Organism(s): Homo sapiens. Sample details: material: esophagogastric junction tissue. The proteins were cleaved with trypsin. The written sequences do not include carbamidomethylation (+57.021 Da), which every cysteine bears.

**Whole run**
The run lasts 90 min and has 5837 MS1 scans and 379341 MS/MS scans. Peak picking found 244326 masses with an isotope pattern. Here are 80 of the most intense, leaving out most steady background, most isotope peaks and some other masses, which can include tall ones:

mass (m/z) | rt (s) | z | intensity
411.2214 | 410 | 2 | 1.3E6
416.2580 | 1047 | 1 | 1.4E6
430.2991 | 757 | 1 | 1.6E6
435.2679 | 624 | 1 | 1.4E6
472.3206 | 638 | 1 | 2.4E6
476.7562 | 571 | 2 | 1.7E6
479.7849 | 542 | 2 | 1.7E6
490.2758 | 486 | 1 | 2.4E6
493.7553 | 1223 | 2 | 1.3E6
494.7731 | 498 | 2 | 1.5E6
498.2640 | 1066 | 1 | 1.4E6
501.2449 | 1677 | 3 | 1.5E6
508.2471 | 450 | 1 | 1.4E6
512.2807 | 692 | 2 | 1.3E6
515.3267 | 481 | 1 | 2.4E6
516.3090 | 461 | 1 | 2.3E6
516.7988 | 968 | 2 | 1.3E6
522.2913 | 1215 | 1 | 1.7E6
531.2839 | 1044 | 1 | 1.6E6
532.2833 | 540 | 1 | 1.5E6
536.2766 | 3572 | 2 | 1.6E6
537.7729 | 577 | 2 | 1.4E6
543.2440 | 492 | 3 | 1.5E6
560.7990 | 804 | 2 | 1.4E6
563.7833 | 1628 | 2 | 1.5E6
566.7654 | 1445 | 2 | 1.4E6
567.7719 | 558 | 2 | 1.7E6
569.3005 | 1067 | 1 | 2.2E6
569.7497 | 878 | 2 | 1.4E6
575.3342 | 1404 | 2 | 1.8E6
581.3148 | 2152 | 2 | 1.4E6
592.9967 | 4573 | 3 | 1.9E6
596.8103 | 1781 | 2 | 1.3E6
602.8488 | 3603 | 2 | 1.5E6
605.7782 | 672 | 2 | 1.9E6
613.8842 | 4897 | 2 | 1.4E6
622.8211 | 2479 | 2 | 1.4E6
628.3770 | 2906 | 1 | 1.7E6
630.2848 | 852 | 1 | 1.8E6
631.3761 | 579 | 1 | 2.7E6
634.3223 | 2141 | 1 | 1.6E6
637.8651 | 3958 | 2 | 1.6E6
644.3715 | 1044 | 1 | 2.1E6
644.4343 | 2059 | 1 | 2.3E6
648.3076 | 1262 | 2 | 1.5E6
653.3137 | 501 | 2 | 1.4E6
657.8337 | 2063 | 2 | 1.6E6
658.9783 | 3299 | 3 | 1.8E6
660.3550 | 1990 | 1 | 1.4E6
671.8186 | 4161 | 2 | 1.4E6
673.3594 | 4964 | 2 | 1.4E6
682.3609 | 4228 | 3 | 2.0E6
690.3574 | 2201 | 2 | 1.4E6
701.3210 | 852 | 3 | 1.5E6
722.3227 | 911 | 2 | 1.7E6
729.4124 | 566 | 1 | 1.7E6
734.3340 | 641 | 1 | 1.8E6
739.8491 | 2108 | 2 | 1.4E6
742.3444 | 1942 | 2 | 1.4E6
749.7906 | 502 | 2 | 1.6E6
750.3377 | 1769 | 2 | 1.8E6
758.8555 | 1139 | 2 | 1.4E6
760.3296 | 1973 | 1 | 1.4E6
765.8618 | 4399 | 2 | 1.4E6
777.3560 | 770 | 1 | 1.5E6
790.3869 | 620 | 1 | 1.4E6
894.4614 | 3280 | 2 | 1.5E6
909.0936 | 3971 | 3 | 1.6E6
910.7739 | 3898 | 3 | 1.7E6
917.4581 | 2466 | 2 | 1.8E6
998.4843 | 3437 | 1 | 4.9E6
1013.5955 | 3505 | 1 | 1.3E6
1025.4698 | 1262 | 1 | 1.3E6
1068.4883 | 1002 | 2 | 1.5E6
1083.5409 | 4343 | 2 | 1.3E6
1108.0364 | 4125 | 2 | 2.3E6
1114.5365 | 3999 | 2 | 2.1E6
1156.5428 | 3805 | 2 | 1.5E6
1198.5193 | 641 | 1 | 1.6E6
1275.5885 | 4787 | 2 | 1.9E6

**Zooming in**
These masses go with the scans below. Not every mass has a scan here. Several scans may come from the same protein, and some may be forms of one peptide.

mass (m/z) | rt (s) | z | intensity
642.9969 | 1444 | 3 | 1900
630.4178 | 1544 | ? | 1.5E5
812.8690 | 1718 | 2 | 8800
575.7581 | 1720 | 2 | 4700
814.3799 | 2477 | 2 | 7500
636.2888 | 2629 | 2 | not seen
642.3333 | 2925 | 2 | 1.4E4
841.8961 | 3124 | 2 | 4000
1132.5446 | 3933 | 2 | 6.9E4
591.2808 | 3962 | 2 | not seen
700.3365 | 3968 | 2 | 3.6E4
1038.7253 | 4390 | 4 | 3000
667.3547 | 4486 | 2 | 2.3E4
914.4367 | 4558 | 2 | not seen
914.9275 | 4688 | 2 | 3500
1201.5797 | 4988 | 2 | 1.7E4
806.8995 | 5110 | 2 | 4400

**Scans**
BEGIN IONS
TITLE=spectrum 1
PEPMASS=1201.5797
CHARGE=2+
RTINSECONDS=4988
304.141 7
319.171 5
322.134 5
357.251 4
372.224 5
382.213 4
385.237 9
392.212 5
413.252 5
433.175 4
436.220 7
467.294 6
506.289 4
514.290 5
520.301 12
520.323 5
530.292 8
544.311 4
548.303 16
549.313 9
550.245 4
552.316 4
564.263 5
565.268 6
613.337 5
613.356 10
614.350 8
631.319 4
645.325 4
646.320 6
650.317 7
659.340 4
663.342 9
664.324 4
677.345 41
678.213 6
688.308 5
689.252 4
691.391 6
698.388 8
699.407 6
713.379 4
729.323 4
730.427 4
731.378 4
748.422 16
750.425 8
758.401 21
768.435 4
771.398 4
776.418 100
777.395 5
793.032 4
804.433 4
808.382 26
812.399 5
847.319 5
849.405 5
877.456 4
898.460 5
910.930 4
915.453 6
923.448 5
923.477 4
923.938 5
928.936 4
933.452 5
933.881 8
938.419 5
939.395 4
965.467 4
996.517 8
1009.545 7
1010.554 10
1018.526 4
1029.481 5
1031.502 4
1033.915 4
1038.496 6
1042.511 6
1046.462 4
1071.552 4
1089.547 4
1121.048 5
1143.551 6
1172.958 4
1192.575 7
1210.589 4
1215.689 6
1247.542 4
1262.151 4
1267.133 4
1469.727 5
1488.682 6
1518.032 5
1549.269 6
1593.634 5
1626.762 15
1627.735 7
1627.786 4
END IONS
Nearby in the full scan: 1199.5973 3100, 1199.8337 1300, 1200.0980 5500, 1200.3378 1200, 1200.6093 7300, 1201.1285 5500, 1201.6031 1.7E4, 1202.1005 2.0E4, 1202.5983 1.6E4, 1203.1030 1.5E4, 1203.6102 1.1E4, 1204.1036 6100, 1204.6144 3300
Assignment: YSALIEVPDGFTAVMSASTWEK, probability 90%
Protein: Aminopeptidase B (RNPEP, Q9H4A4)
What each peak is:
650.317: y5
808.382: y7
1038.496: y9
1210.589: y11
1626.762: y15
322.134: b3
548.303: b5
677.345: b6
776.418: b7
1192.575: b11
530.292: b5-H2O
659.340: b6-H2O
758.401: b7-H2O
748.422: a7

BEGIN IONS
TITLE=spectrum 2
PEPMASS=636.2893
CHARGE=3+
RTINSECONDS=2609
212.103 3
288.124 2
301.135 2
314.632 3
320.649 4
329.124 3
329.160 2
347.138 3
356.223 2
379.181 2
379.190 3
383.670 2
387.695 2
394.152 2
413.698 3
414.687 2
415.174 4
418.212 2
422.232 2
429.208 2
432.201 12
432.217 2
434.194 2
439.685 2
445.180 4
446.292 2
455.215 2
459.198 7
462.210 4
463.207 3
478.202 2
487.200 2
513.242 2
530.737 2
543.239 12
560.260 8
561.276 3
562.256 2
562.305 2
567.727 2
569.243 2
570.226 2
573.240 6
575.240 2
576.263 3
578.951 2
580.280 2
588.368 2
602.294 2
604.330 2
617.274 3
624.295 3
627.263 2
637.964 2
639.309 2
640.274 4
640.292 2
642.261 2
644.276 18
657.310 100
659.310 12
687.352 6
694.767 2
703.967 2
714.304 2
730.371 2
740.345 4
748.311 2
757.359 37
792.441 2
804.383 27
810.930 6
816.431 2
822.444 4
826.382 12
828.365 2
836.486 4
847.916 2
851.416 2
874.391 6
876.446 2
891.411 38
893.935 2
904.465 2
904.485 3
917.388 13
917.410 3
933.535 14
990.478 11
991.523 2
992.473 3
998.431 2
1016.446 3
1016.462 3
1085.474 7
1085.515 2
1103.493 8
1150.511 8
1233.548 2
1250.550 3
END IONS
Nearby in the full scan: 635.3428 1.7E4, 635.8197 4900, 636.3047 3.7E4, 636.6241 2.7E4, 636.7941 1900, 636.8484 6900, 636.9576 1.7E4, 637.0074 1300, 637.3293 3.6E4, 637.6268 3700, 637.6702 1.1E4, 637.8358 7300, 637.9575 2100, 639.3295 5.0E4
Assignment: SHYGQALCVSFPQPCR, probability 99%
Protein: Aminopeptidase B (RNPEP, Q9H4A4)
What each peak is:
432.201: y3
560.260: y4
657.310: y5
329.160: y5++
804.383: y6
891.411: y7
990.478: y8
1150.511: y9
445.180: b4
573.240: b5
644.276: b6
757.359: b7
379.181: b7++
917.388: b8
459.198: b8++
1016.462: b9
1103.493: b10
1250.550: b11
415.174: y3-NH3
543.239: y4-NH3
640.292: y5-NH3
320.649: y5-NH3++
874.391: y7-NH3
659.310: y11-NH3++
1085.474: b10-H2O
617.274: b11-NH3++
329.124: internal CVS-H2O
347.138: internal CVS

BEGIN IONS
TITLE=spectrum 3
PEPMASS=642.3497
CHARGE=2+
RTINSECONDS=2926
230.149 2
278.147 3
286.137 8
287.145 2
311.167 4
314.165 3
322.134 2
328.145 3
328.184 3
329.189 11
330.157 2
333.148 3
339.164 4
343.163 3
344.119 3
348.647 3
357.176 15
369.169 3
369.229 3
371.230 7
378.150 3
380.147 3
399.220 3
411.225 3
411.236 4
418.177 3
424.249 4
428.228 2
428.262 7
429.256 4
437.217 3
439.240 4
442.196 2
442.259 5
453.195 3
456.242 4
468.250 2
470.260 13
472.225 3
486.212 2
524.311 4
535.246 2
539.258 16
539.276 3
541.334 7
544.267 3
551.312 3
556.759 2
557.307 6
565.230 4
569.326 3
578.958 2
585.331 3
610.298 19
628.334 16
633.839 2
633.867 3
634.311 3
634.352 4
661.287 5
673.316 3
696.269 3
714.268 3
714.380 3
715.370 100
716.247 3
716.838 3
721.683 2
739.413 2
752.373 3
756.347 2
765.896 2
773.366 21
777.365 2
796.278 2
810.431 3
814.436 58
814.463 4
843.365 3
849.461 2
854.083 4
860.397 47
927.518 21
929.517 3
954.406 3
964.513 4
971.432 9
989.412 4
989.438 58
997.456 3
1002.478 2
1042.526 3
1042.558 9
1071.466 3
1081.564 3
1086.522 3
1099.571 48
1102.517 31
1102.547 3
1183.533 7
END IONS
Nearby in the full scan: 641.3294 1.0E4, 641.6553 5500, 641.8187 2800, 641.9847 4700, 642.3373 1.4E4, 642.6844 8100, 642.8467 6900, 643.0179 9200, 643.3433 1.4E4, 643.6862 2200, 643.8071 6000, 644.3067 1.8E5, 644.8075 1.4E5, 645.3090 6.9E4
Assignment: AIGDLVSAEVGPR, probability 99%
Protein: Aminopeptidase B (RNPEP, Q9H4A4)
What each peak is:
329.189: y3
428.262: y4
557.307: y5
628.334: y6
715.370: y7
814.436: y8
927.518: y9
1042.558: y10
1099.571: y11
357.176: b4
470.260: b5
569.326: b6
411.236: y4-NH3
1081.564: y11-H2O
339.164: b4-H2O
551.312: b6-H2O
541.334: a6
633.839: prec-NH3++
286.137: internal IGD
328.184: internal DLV
371.230: internal LVSA
399.220: internal IGDL

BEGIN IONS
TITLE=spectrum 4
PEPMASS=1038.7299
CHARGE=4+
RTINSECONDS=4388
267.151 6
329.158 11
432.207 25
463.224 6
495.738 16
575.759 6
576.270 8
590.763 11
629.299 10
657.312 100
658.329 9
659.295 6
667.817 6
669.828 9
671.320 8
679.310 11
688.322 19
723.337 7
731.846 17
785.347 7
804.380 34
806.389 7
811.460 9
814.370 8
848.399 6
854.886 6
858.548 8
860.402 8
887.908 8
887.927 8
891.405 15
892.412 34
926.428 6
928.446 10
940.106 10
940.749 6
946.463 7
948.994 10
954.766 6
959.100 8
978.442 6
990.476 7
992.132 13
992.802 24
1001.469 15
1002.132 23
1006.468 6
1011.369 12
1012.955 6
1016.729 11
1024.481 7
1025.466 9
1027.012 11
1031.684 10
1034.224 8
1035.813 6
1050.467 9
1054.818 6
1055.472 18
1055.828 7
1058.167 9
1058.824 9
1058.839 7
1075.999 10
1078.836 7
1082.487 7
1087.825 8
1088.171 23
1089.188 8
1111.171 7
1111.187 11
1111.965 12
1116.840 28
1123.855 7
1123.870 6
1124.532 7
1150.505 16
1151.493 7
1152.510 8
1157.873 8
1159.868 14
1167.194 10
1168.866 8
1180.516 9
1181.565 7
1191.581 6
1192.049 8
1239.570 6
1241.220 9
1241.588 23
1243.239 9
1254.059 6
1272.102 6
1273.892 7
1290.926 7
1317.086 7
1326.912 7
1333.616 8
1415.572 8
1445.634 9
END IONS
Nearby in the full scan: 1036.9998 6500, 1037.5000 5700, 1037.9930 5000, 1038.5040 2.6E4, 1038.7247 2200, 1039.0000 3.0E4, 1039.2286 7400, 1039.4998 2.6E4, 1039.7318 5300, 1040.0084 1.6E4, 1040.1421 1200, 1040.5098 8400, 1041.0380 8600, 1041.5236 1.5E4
Relative to scan 2, the neutral mass is about 2245.04 Da heavier. The peaks in common include scan 2's y3, y5, y5++, y6, y7, y8 and y9.
Assignment: ERPGSEEPPAEPVSFYTQPFSHYGQALCVSFPQPCR, probability 90%
Protein: Aminopeptidase B (RNPEP, Q9H4A4)
What each peak is:
432.207: y3
657.312: y5
329.158: y5++
804.380: y6
891.405: y7
990.476: y8
495.738: y8++
1150.505: y9
575.759: y9++
667.817: y11++
1075.999: y18++
1272.102: y21++
848.399: y21+++
926.428: y23+++
1006.468: y35++++
785.347: b7
1050.467: b10
688.322: b13++
731.846: b14++
1001.469: b18++
1317.086: b23++
940.106: b25+++
1054.818: b28+++
1087.825: b29+++
1116.840: b30+++
659.295: y11-NH3++
1181.565: y20-H2O++
679.310: b13-H2O++
1445.634: b14-NH3
723.337: b14-NH3++
928.446: b17-H2O++
1034.224: prec-H2O++++

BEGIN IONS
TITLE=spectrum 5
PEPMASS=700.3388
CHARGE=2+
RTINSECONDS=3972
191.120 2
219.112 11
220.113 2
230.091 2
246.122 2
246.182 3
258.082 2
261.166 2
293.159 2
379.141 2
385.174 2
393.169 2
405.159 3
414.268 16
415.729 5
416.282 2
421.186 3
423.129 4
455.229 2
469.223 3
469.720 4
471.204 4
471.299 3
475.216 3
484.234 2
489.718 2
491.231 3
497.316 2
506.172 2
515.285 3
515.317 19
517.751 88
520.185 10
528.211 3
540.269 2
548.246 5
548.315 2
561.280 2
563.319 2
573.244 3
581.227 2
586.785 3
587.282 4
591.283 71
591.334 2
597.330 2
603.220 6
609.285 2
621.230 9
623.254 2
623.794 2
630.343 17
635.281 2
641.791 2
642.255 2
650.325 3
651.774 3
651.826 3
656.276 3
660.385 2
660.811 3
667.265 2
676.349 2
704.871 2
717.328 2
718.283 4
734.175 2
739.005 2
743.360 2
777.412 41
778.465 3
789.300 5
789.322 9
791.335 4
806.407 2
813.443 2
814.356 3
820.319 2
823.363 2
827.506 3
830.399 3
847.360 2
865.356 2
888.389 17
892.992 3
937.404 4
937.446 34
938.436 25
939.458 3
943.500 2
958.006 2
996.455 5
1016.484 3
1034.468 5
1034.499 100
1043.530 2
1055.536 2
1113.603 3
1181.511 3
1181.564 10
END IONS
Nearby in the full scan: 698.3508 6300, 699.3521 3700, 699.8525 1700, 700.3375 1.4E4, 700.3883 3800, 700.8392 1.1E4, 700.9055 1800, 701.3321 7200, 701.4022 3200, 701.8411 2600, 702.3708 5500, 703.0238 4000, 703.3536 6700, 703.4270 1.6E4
Assignment: AFFPCFDTPAVK, probability 99%
Protein: Aminopeptidase B (RNPEP, Q9H4A4)
What each peak is:
246.182: y2
414.268: y4
515.317: y5
630.343: y6
777.412: y7
937.446: y8
469.223: y8++
1034.499: y9
517.751: y9++
1181.564: y10
591.283: y10++
219.112: b2
623.254: b5
1016.484: y9-H2O
191.120: a2
385.174: internal DTPA
405.159: internal FPC
423.129: internal CFD
520.185: internal PCFD
621.230: internal PCFDT
718.283: internal PCFDTP
220.113: b2 isotope

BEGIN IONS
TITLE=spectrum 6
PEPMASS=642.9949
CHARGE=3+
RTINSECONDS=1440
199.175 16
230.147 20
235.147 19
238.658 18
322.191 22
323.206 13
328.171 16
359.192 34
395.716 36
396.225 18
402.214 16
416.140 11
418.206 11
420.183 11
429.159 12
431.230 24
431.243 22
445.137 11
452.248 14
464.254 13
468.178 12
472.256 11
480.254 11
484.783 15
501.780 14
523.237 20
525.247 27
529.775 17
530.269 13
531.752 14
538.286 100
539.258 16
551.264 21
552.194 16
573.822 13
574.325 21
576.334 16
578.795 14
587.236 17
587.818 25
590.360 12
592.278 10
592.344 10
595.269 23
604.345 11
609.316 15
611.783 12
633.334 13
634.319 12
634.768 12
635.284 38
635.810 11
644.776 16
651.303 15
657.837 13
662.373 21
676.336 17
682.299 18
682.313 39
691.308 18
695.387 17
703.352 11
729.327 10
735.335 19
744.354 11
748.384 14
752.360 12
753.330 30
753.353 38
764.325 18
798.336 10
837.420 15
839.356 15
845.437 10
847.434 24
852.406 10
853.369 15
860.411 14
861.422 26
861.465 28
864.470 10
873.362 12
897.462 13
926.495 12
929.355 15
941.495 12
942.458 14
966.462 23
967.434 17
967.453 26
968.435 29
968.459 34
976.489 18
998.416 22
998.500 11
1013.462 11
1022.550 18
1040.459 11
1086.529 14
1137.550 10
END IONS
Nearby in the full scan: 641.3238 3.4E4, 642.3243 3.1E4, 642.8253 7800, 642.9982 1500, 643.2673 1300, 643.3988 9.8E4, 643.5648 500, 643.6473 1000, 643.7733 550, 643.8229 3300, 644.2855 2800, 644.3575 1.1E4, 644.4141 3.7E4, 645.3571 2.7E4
Assignment: RPLHSAQAVDVASASN(deam)FR, probability 95%
Protein: Aminopeptidase B (RNPEP, Q9H4A4)
What each peak is:
322.191: y2
682.313: y6
753.353: y7
852.406: y8
967.453: y9
1137.550: y11
837.420: y16++
662.373: b6
395.716: b7++
861.465: b8
431.243: b8++
538.286: b10++
587.818: b11++
420.183: y3-NH3
735.335: y7-H2O
418.206: y8-NH3++
525.247: y10-NH3++
703.352: y14-H2O++
472.256: b9-NH3++
529.775: b10-NH3++
657.837: b13-H2O++

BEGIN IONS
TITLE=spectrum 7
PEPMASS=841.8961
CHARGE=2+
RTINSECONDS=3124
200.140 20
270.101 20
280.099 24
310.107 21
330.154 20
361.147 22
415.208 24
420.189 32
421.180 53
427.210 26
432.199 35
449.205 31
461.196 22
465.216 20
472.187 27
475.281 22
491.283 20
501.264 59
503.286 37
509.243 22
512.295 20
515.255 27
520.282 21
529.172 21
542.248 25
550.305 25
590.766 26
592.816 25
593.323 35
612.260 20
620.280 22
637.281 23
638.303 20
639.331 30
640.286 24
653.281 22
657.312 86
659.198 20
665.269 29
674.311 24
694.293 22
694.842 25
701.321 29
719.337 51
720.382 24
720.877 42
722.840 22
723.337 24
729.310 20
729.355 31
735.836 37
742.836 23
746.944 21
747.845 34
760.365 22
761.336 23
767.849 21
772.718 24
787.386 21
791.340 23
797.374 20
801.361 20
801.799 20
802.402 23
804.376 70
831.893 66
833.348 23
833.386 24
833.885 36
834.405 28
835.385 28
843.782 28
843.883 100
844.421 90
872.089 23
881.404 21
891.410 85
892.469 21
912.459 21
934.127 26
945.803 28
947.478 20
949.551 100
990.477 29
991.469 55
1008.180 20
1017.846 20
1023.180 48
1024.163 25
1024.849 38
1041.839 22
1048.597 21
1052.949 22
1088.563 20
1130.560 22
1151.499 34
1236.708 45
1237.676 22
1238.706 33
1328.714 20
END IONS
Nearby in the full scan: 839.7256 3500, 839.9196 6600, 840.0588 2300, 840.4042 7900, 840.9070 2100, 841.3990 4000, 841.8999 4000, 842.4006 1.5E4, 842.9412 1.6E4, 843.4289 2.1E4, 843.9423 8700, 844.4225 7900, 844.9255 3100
Against scan 2, this peptide measures about 224.07 Da lighter. The peaks in common include scan 2's y3, y5, y6, y7 and y8.
Assignment: YGQALCVSFPQPCR, probability 99%
Protein: Aminopeptidase B (RNPEP, Q9H4A4)
What each peak is:
432.199: y3
657.312: y5
804.376: y6
891.410: y7
990.477: y8
760.365: y13++
420.189: b4
542.248: y4-H2O
640.286: y5-NH3
722.840: y12-H2O++
723.337: y12-NH3++
515.255: b5-H2O
833.386: prec-NH3++
833.885: prec-NH3++ isotope

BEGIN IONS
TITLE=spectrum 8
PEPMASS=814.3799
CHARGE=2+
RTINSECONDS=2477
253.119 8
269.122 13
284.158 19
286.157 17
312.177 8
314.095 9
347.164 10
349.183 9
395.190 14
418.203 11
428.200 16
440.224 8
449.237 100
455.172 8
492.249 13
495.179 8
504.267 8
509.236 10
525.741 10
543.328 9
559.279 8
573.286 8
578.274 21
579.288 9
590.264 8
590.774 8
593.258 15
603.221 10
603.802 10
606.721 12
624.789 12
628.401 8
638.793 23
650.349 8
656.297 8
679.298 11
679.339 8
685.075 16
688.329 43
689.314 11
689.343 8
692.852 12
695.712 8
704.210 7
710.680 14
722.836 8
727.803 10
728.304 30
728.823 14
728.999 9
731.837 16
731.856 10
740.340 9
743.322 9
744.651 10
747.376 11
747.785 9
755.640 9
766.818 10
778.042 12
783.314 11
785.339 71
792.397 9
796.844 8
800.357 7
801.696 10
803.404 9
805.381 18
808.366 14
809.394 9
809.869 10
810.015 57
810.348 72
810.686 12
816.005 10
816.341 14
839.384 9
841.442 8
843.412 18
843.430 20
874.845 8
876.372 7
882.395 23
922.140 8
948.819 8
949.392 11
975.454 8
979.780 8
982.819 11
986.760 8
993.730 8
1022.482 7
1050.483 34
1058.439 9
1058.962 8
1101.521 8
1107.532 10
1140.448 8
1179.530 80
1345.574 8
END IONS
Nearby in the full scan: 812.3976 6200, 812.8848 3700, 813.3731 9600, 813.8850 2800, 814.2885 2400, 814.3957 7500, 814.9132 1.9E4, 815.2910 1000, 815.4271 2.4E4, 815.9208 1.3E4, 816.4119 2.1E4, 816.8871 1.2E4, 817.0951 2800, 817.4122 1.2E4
Against scan 4, this peptide measures about 2524.15 Da lighter. Recurring here: scan 4's b7, b10, b13++ and b14++.
Assignment: ERPGSEEPPAEPVSF, probability 99%
Protein: Aminopeptidase B (RNPEP, Q9H4A4)
What each peak is:
253.119: y2
449.237: y4
578.274: y5
843.430: y8
1101.521: y10
440.224: b4
656.297: b6
785.339: b7
882.395: b8
1050.483: b10
525.741: b10++
1179.530: b11
590.264: b11++
638.793: b12++
688.329: b13++
731.837: b14++
269.122: b2-NH3
722.836: b14-H2O++
1022.482: a10
805.381: prec-H2O++
284.158: internal PVS
395.190: internal EPPA

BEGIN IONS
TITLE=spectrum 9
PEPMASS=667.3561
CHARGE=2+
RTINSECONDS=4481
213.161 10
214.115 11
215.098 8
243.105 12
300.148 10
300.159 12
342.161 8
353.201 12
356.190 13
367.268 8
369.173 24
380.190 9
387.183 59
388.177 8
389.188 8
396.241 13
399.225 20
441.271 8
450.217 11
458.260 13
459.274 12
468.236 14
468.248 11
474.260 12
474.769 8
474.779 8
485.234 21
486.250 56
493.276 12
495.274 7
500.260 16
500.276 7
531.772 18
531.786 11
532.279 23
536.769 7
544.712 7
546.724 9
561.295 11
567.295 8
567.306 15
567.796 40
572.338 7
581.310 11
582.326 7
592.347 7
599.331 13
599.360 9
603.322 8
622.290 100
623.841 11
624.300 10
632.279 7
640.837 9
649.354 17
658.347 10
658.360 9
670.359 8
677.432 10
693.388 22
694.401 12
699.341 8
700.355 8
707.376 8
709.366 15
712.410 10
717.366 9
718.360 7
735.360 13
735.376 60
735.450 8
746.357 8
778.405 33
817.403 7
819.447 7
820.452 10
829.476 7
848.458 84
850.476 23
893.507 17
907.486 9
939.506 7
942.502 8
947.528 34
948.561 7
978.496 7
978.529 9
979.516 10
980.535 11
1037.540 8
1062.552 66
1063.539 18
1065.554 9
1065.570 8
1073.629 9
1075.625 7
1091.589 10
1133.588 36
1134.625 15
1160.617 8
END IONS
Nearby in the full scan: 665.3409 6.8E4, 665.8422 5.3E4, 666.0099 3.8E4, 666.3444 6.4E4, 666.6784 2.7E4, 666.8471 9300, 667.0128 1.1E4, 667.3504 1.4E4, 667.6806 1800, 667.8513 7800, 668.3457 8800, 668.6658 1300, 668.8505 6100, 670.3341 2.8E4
Assignment: SLADVIIHEISH, probability 99%
Protein: Aminopeptidase B (RNPEP, Q9H4A4)
What each peak is:
243.105: y2
356.190: y3
485.234: y4
622.290: y5
735.376: y6
848.458: y7
947.528: y8
474.260: y8++
1062.552: y9
531.786: y9++
1133.588: y10
567.306: y10++
623.841: y11++
387.183: b4
486.250: b5
599.331: b6
712.410: b7
978.529: b9
1091.589: b10
717.366: y6-H2O
369.173: b4-H2O
468.248: b5-H2O
694.401: b7-H2O
1160.617: b11-H2O
458.260: a5
658.360: prec-H2O++
213.161: internal VI
380.190: internal IHE
399.225: internal LADV
441.271: internal DVII
493.276: internal IIHE

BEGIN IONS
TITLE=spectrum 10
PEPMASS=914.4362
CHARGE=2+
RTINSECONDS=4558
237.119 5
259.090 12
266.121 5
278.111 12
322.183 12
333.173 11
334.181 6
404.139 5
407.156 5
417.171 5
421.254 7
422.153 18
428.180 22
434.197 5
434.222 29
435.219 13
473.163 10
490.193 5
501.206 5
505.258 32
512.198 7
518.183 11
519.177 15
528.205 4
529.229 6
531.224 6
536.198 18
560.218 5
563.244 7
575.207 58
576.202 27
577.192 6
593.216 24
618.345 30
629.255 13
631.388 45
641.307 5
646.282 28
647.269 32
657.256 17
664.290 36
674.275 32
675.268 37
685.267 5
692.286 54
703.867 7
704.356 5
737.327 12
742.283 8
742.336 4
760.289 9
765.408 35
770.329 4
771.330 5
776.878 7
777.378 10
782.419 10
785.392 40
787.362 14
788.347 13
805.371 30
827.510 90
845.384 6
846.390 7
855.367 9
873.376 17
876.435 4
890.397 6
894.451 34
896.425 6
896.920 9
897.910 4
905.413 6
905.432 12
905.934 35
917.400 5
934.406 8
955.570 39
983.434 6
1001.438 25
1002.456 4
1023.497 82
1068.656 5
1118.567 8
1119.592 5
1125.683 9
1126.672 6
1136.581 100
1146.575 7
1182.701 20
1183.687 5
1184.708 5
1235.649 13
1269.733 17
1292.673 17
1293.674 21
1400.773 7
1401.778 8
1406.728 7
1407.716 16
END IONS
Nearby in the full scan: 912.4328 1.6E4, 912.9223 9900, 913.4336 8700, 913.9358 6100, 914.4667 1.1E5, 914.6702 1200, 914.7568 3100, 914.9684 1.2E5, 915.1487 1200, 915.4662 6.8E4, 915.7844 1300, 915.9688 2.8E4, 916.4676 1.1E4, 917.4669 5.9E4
Assignment: EEYNGVIEEFLATGEK, probability 99%
Protein: Aminopeptidase B (RNPEP, Q9H4A4)
What each peak is:
333.173: y3
434.222: y4
505.258: y5
618.345: y6
765.408: y7
894.451: y8
1023.497: y9
1136.581: y10
1235.649: y11
1292.673: y12
1406.728: y13
703.867: y13++
785.392: y14++
259.090: b2
422.153: b3
536.198: b4
593.216: b5
692.286: b6
805.371: b7
934.406: b8
876.435: y8-H2O
1118.567: y10-H2O
776.878: y14-NH3++
404.139: b3-H2O
518.183: b4-H2O
519.177: b4-NH3
575.207: b5-H2O
576.202: b5-NH3
674.275: b6-H2O
675.268: b6-NH3
787.362: b7-H2O
788.347: b7-NH3
917.400: b8-NH3
664.290: a6
777.378: a7
905.432: prec-H2O++
905.934: prec-NH3++
278.111: internal YN
407.156: internal EYN
1293.674: y12 isotope
Another precursor seems to contribute: TYYMSGGLQPVPIVFR (2+), giving y3 421.254, b3 428.180, y5 631.388, y7 827.510, b8 873.376, y8 955.570, b9 1001.438, y9 1068.656, y11 1182.701, y12 1269.733, y13 1400.773

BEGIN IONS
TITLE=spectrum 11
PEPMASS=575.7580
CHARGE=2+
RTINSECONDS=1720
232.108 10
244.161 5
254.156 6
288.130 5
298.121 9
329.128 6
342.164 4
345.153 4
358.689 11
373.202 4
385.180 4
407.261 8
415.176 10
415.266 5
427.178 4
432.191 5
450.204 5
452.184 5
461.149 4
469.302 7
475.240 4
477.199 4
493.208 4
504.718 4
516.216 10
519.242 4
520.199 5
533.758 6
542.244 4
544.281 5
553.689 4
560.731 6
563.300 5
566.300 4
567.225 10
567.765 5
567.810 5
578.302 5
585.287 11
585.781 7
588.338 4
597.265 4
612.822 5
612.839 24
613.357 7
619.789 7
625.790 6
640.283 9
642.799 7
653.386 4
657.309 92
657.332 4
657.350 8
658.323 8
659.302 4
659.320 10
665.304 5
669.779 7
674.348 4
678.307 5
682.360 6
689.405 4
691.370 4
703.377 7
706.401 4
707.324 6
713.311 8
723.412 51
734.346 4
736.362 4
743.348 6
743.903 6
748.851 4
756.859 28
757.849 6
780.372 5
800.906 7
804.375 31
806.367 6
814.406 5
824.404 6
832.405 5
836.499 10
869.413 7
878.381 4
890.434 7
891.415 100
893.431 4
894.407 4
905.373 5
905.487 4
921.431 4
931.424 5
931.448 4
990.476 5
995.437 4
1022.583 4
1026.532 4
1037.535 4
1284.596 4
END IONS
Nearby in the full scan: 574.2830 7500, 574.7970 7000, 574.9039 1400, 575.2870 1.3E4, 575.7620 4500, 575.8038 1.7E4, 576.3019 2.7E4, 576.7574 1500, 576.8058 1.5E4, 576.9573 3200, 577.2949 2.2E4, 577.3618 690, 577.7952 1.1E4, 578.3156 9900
Relative to scan 7, this peptide measures about 532.28 Da lighter. Shared peaks include scan 7's y5, y6, y7 and y8.
Assignment: CVSFPQPCR, probability 99%
Protein: Aminopeptidase B (RNPEP, Q9H4A4)
What each peak is:
657.309: y5
804.375: y6
891.415: y7
990.476: y8
415.176: y3-NH3
640.283: y5-NH3
329.128: b3-H2O
232.108: a2

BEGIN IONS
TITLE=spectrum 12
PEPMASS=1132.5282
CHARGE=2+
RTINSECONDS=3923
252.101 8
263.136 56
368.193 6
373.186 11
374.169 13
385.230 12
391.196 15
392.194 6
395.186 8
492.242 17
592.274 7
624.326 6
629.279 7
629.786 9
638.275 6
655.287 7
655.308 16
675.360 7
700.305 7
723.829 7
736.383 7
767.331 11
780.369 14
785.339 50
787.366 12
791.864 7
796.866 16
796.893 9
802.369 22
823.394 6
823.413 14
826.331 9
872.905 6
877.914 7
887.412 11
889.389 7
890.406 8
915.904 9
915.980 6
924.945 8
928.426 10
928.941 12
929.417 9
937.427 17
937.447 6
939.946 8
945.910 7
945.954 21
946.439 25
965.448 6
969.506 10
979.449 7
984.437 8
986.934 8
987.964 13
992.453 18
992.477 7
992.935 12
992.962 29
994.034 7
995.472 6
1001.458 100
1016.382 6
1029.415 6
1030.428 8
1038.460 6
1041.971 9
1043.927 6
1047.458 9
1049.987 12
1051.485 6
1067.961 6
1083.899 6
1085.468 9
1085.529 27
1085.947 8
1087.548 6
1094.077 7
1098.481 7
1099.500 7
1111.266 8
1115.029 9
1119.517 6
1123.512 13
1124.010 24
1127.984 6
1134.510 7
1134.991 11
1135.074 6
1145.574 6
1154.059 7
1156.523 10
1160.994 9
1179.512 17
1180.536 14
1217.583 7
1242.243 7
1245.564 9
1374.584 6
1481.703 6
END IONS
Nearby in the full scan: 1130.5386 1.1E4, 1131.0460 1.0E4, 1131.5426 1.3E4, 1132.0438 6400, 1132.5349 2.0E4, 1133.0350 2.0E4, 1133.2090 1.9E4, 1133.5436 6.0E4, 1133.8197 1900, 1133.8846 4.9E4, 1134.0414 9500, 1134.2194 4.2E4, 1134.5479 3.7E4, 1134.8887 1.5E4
Compared with scan 8, this peptide measures about 636.30 Da heavier. Shared peaks include scan 8's b7 and b11. Moved by the same mass, divided by the ion's charge: scan 8's b14++ to 1049.987 (b19++ here), y4 to 1085.529 (y9 here).
Assignment: ERPGSEEPPAEPVSFYTQPF, probability 90%
Protein: Aminopeptidase B (RNPEP, Q9H4A4)
What each peak is:
263.136: y2
391.196: y3
492.242: y4
655.308: y5
802.369: y6
1085.529: y9
785.339: b7
979.449: b9
1179.512: b11
937.427: b17++
1001.458: b18++
1049.987: b19++
373.186: y3-H2O
374.169: y3-NH3
638.275: y5-NH3
767.331: b7-H2O
629.786: b12-H2O++
796.866: b15-NH3++
877.914: b16-H2O++
928.426: b17-H2O++
992.453: b18-H2O++
992.962: b18-NH3++
1123.512: prec-H2O++
1124.010: prec-NH3++

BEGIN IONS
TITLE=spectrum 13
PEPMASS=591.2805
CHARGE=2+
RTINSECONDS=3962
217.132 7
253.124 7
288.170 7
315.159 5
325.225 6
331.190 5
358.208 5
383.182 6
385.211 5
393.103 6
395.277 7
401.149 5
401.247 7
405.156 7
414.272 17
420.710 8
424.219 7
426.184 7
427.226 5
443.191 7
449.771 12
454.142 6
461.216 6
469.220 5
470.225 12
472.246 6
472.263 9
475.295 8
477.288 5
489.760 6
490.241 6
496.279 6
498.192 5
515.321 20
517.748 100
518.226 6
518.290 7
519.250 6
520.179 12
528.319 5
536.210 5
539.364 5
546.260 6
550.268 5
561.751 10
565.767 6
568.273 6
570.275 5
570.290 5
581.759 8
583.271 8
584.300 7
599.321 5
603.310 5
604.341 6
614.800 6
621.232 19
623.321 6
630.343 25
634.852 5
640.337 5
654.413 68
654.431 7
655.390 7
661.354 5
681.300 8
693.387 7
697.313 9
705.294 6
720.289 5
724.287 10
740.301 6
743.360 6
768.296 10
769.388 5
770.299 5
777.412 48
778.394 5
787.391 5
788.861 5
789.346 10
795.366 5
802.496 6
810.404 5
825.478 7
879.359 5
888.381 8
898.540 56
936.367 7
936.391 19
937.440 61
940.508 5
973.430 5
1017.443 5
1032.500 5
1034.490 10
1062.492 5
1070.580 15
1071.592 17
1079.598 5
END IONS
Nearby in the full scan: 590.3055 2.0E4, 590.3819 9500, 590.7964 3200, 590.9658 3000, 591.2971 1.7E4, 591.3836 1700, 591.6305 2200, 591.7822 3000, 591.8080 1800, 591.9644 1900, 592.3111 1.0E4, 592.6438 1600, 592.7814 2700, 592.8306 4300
Compared with scan 5, the neutral mass is about 218.12 Da lighter. Recurring here: scan 5's y4, y5, y6, y7, y8, y8++, y9 and y9++.
Assignment: FPCFDTPAVK, probability 99%
Protein: Aminopeptidase B (RNPEP, Q9H4A4) (or a close relative)
What each peak is:
414.272: y4
515.321: y5
630.343: y6
777.412: y7
937.440: y8
469.220: y8++
1034.490: y9
517.748: y9++
405.156: b3
768.296: b6
936.391: b8
1017.443: b9-H2O
217.132: a2
740.301: a6
621.232: internal PCFDT

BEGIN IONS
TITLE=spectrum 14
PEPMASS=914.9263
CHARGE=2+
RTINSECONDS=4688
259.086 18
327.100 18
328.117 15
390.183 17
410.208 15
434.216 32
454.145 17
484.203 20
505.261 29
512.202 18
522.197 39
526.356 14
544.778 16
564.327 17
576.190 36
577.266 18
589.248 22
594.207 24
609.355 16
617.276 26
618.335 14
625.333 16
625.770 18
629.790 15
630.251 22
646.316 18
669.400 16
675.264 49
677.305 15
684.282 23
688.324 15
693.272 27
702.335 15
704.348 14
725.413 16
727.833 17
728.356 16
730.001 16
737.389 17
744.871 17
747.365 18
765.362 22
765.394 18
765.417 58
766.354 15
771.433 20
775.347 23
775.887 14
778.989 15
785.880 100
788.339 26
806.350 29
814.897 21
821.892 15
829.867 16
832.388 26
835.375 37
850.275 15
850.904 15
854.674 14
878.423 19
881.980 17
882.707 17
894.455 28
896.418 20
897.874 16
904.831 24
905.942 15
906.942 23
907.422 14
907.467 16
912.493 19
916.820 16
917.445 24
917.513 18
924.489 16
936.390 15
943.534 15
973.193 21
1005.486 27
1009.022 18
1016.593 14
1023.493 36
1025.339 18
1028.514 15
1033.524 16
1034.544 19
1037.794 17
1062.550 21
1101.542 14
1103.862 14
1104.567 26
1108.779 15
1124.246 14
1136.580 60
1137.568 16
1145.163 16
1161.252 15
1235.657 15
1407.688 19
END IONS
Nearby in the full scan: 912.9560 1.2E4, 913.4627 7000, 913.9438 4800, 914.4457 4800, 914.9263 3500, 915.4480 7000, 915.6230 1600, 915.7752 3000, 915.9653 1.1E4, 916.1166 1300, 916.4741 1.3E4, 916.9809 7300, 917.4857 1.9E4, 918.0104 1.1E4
Compared with scan 10, this peptide measures about 0.98 Da heavier. The peaks in common include scan 10's y5, y6, y7, y8, y9, y10 and y11. Shifted by that mass, divided by the ion's charge: that scan's b5 to 594.207, b6 to 693.272, b7 to 806.350, y13 to 1407.688, y13++ to 704.348.
Assignment: EEYN(deam)GVIEEFLATGEK, probability 98%
Protein: Aminopeptidase B (RNPEP, Q9H4A4)
What each peak is:
505.261: y5
618.335: y6
765.417: y7
894.455: y8
1023.493: y9
1136.580: y10
1235.657: y11
1407.688: y13
704.348: y13++
785.880: y14++
594.207: b5
693.272: b6
806.350: b7
1005.486: y9-H2O
576.190: b5-H2O
675.264: b6-H2O
788.339: b7-H2O

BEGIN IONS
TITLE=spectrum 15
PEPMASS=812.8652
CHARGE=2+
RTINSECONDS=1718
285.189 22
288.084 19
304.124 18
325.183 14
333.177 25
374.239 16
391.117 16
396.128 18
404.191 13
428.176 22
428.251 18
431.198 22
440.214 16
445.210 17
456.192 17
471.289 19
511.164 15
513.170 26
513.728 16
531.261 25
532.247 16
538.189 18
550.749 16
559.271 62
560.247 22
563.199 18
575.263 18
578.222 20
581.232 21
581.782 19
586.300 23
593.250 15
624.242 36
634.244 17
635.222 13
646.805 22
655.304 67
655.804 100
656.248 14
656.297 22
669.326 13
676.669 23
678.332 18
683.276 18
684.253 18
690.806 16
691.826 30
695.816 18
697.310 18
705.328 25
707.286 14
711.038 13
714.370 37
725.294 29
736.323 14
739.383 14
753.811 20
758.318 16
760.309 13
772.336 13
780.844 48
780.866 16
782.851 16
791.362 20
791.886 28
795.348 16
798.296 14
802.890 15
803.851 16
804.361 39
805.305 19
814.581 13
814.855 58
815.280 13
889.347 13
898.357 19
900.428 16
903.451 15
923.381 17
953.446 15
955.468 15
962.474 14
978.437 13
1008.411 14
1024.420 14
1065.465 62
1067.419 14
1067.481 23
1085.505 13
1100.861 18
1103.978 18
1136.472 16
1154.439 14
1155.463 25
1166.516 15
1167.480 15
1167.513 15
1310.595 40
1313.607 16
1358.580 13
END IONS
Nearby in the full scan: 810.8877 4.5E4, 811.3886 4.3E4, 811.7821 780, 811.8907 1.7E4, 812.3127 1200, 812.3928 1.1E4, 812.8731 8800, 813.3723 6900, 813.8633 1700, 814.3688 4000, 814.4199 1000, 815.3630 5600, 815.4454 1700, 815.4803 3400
Assignment: (pyro)-QHM(ox)DITGEENPLNK, probability 90%
Protein: Aminopeptidase B (RNPEP, Q9H4A4)
What each peak is:
374.239: y3
471.289: y4
714.370: y6
900.428: y8
396.128: b3
511.164: b4
624.242: b5
725.294: b6
1154.439: b10
560.247: b5-CH4SO
707.286: b6-H2O
780.866: prec-CH4SO++
803.851: prec-H2O++
804.361: prec-NH3++

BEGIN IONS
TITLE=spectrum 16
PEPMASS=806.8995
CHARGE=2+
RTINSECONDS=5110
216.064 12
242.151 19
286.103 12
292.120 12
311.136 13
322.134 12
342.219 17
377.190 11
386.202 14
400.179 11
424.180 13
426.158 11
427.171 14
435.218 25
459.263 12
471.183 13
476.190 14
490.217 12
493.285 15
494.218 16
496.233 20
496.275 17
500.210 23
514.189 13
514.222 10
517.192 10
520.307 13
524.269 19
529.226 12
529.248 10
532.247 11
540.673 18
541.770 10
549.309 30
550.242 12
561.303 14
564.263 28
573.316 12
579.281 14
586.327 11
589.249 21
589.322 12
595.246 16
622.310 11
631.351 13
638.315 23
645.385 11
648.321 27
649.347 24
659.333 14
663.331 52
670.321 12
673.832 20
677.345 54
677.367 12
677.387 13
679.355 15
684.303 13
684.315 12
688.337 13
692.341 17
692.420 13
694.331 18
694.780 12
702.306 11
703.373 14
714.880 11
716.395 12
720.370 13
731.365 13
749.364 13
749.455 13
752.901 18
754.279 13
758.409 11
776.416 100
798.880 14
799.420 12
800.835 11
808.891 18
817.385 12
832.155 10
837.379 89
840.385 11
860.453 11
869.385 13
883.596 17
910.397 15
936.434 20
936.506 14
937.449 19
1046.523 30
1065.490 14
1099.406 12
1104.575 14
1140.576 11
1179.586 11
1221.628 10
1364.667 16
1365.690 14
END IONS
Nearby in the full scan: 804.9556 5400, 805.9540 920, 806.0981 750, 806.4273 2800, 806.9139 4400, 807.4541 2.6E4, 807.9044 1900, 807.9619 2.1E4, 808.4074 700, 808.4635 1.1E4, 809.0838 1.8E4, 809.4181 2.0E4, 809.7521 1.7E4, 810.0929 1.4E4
Compared with scan 1, this peptide measures about 789.36 Da lighter. Recurring here: scan 1's b3, b6 and b7.
Assignment: YSALIEVPDGFTAVM, probability 80%; else other, probability 20%
Protein: Aminopeptidase B (RNPEP, Q9H4A4), if the peptide is right
What each peak is:
837.379: y8
936.434: y9
1065.490: y10
322.134: b3
435.218: b4
677.345: b6
776.416: b7
1364.667: b13
659.333: b6-H2O
758.409: b7-H2O
649.347: a6

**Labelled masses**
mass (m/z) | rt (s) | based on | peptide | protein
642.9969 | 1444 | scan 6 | RPLHSAQAVDVASASN(deam)FR | RNPEP
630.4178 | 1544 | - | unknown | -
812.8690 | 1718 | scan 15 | (pyro)-QHM(ox)DITGEENPLNK | RNPEP
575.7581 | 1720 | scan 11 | CVSFPQPCR | RNPEP
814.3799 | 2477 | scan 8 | ERPGSEEPPAEPVSF | RNPEP
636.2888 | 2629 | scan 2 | SHYGQALCVSFPQPCR | RNPEP
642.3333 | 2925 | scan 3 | AIGDLVSAEVGPR | RNPEP
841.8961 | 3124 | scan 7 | YGQALCVSFPQPCR | RNPEP
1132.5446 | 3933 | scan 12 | ERPGSEEPPAEPVSFYTQPF | RNPEP
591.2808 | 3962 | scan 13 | FPCFDTPAVK | RNPEP (or a close relative)
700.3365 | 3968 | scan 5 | AFFPCFDTPAVK | RNPEP
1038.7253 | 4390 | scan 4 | ERPGSEEPPAEPVSFYTQPFSHYGQALCVSFPQPCR | RNPEP
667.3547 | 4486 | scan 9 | SLADVIIHEISH | RNPEP
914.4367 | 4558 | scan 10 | EEYNGVIEEFLATGEK | RNPEP
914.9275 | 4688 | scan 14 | EEYN(deam)GVIEEFLATGEK | RNPEP
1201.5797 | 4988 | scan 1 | YSALIEVPDGFTAVMSASTWEK | RNPEP
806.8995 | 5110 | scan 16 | YSALIEVPDGFTAVM (uncertain) | RNPEP, if the peptide is right

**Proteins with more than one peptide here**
- Scans 1, 2, 3, 4, 5, 6, 7, 8, 9, 10, 11, 12, 13, 14 and 15: 14 peptides of Aminopeptidase B (RNPEP, Q9H4A4). These scans cover residues 15-32, 96-131, 177-188, 191-212, 234-246, 261-276, 318-329 and 381-394 of its 650 residues. 1 of the peptides could also come from a close relative. Scan 16 may belong here too.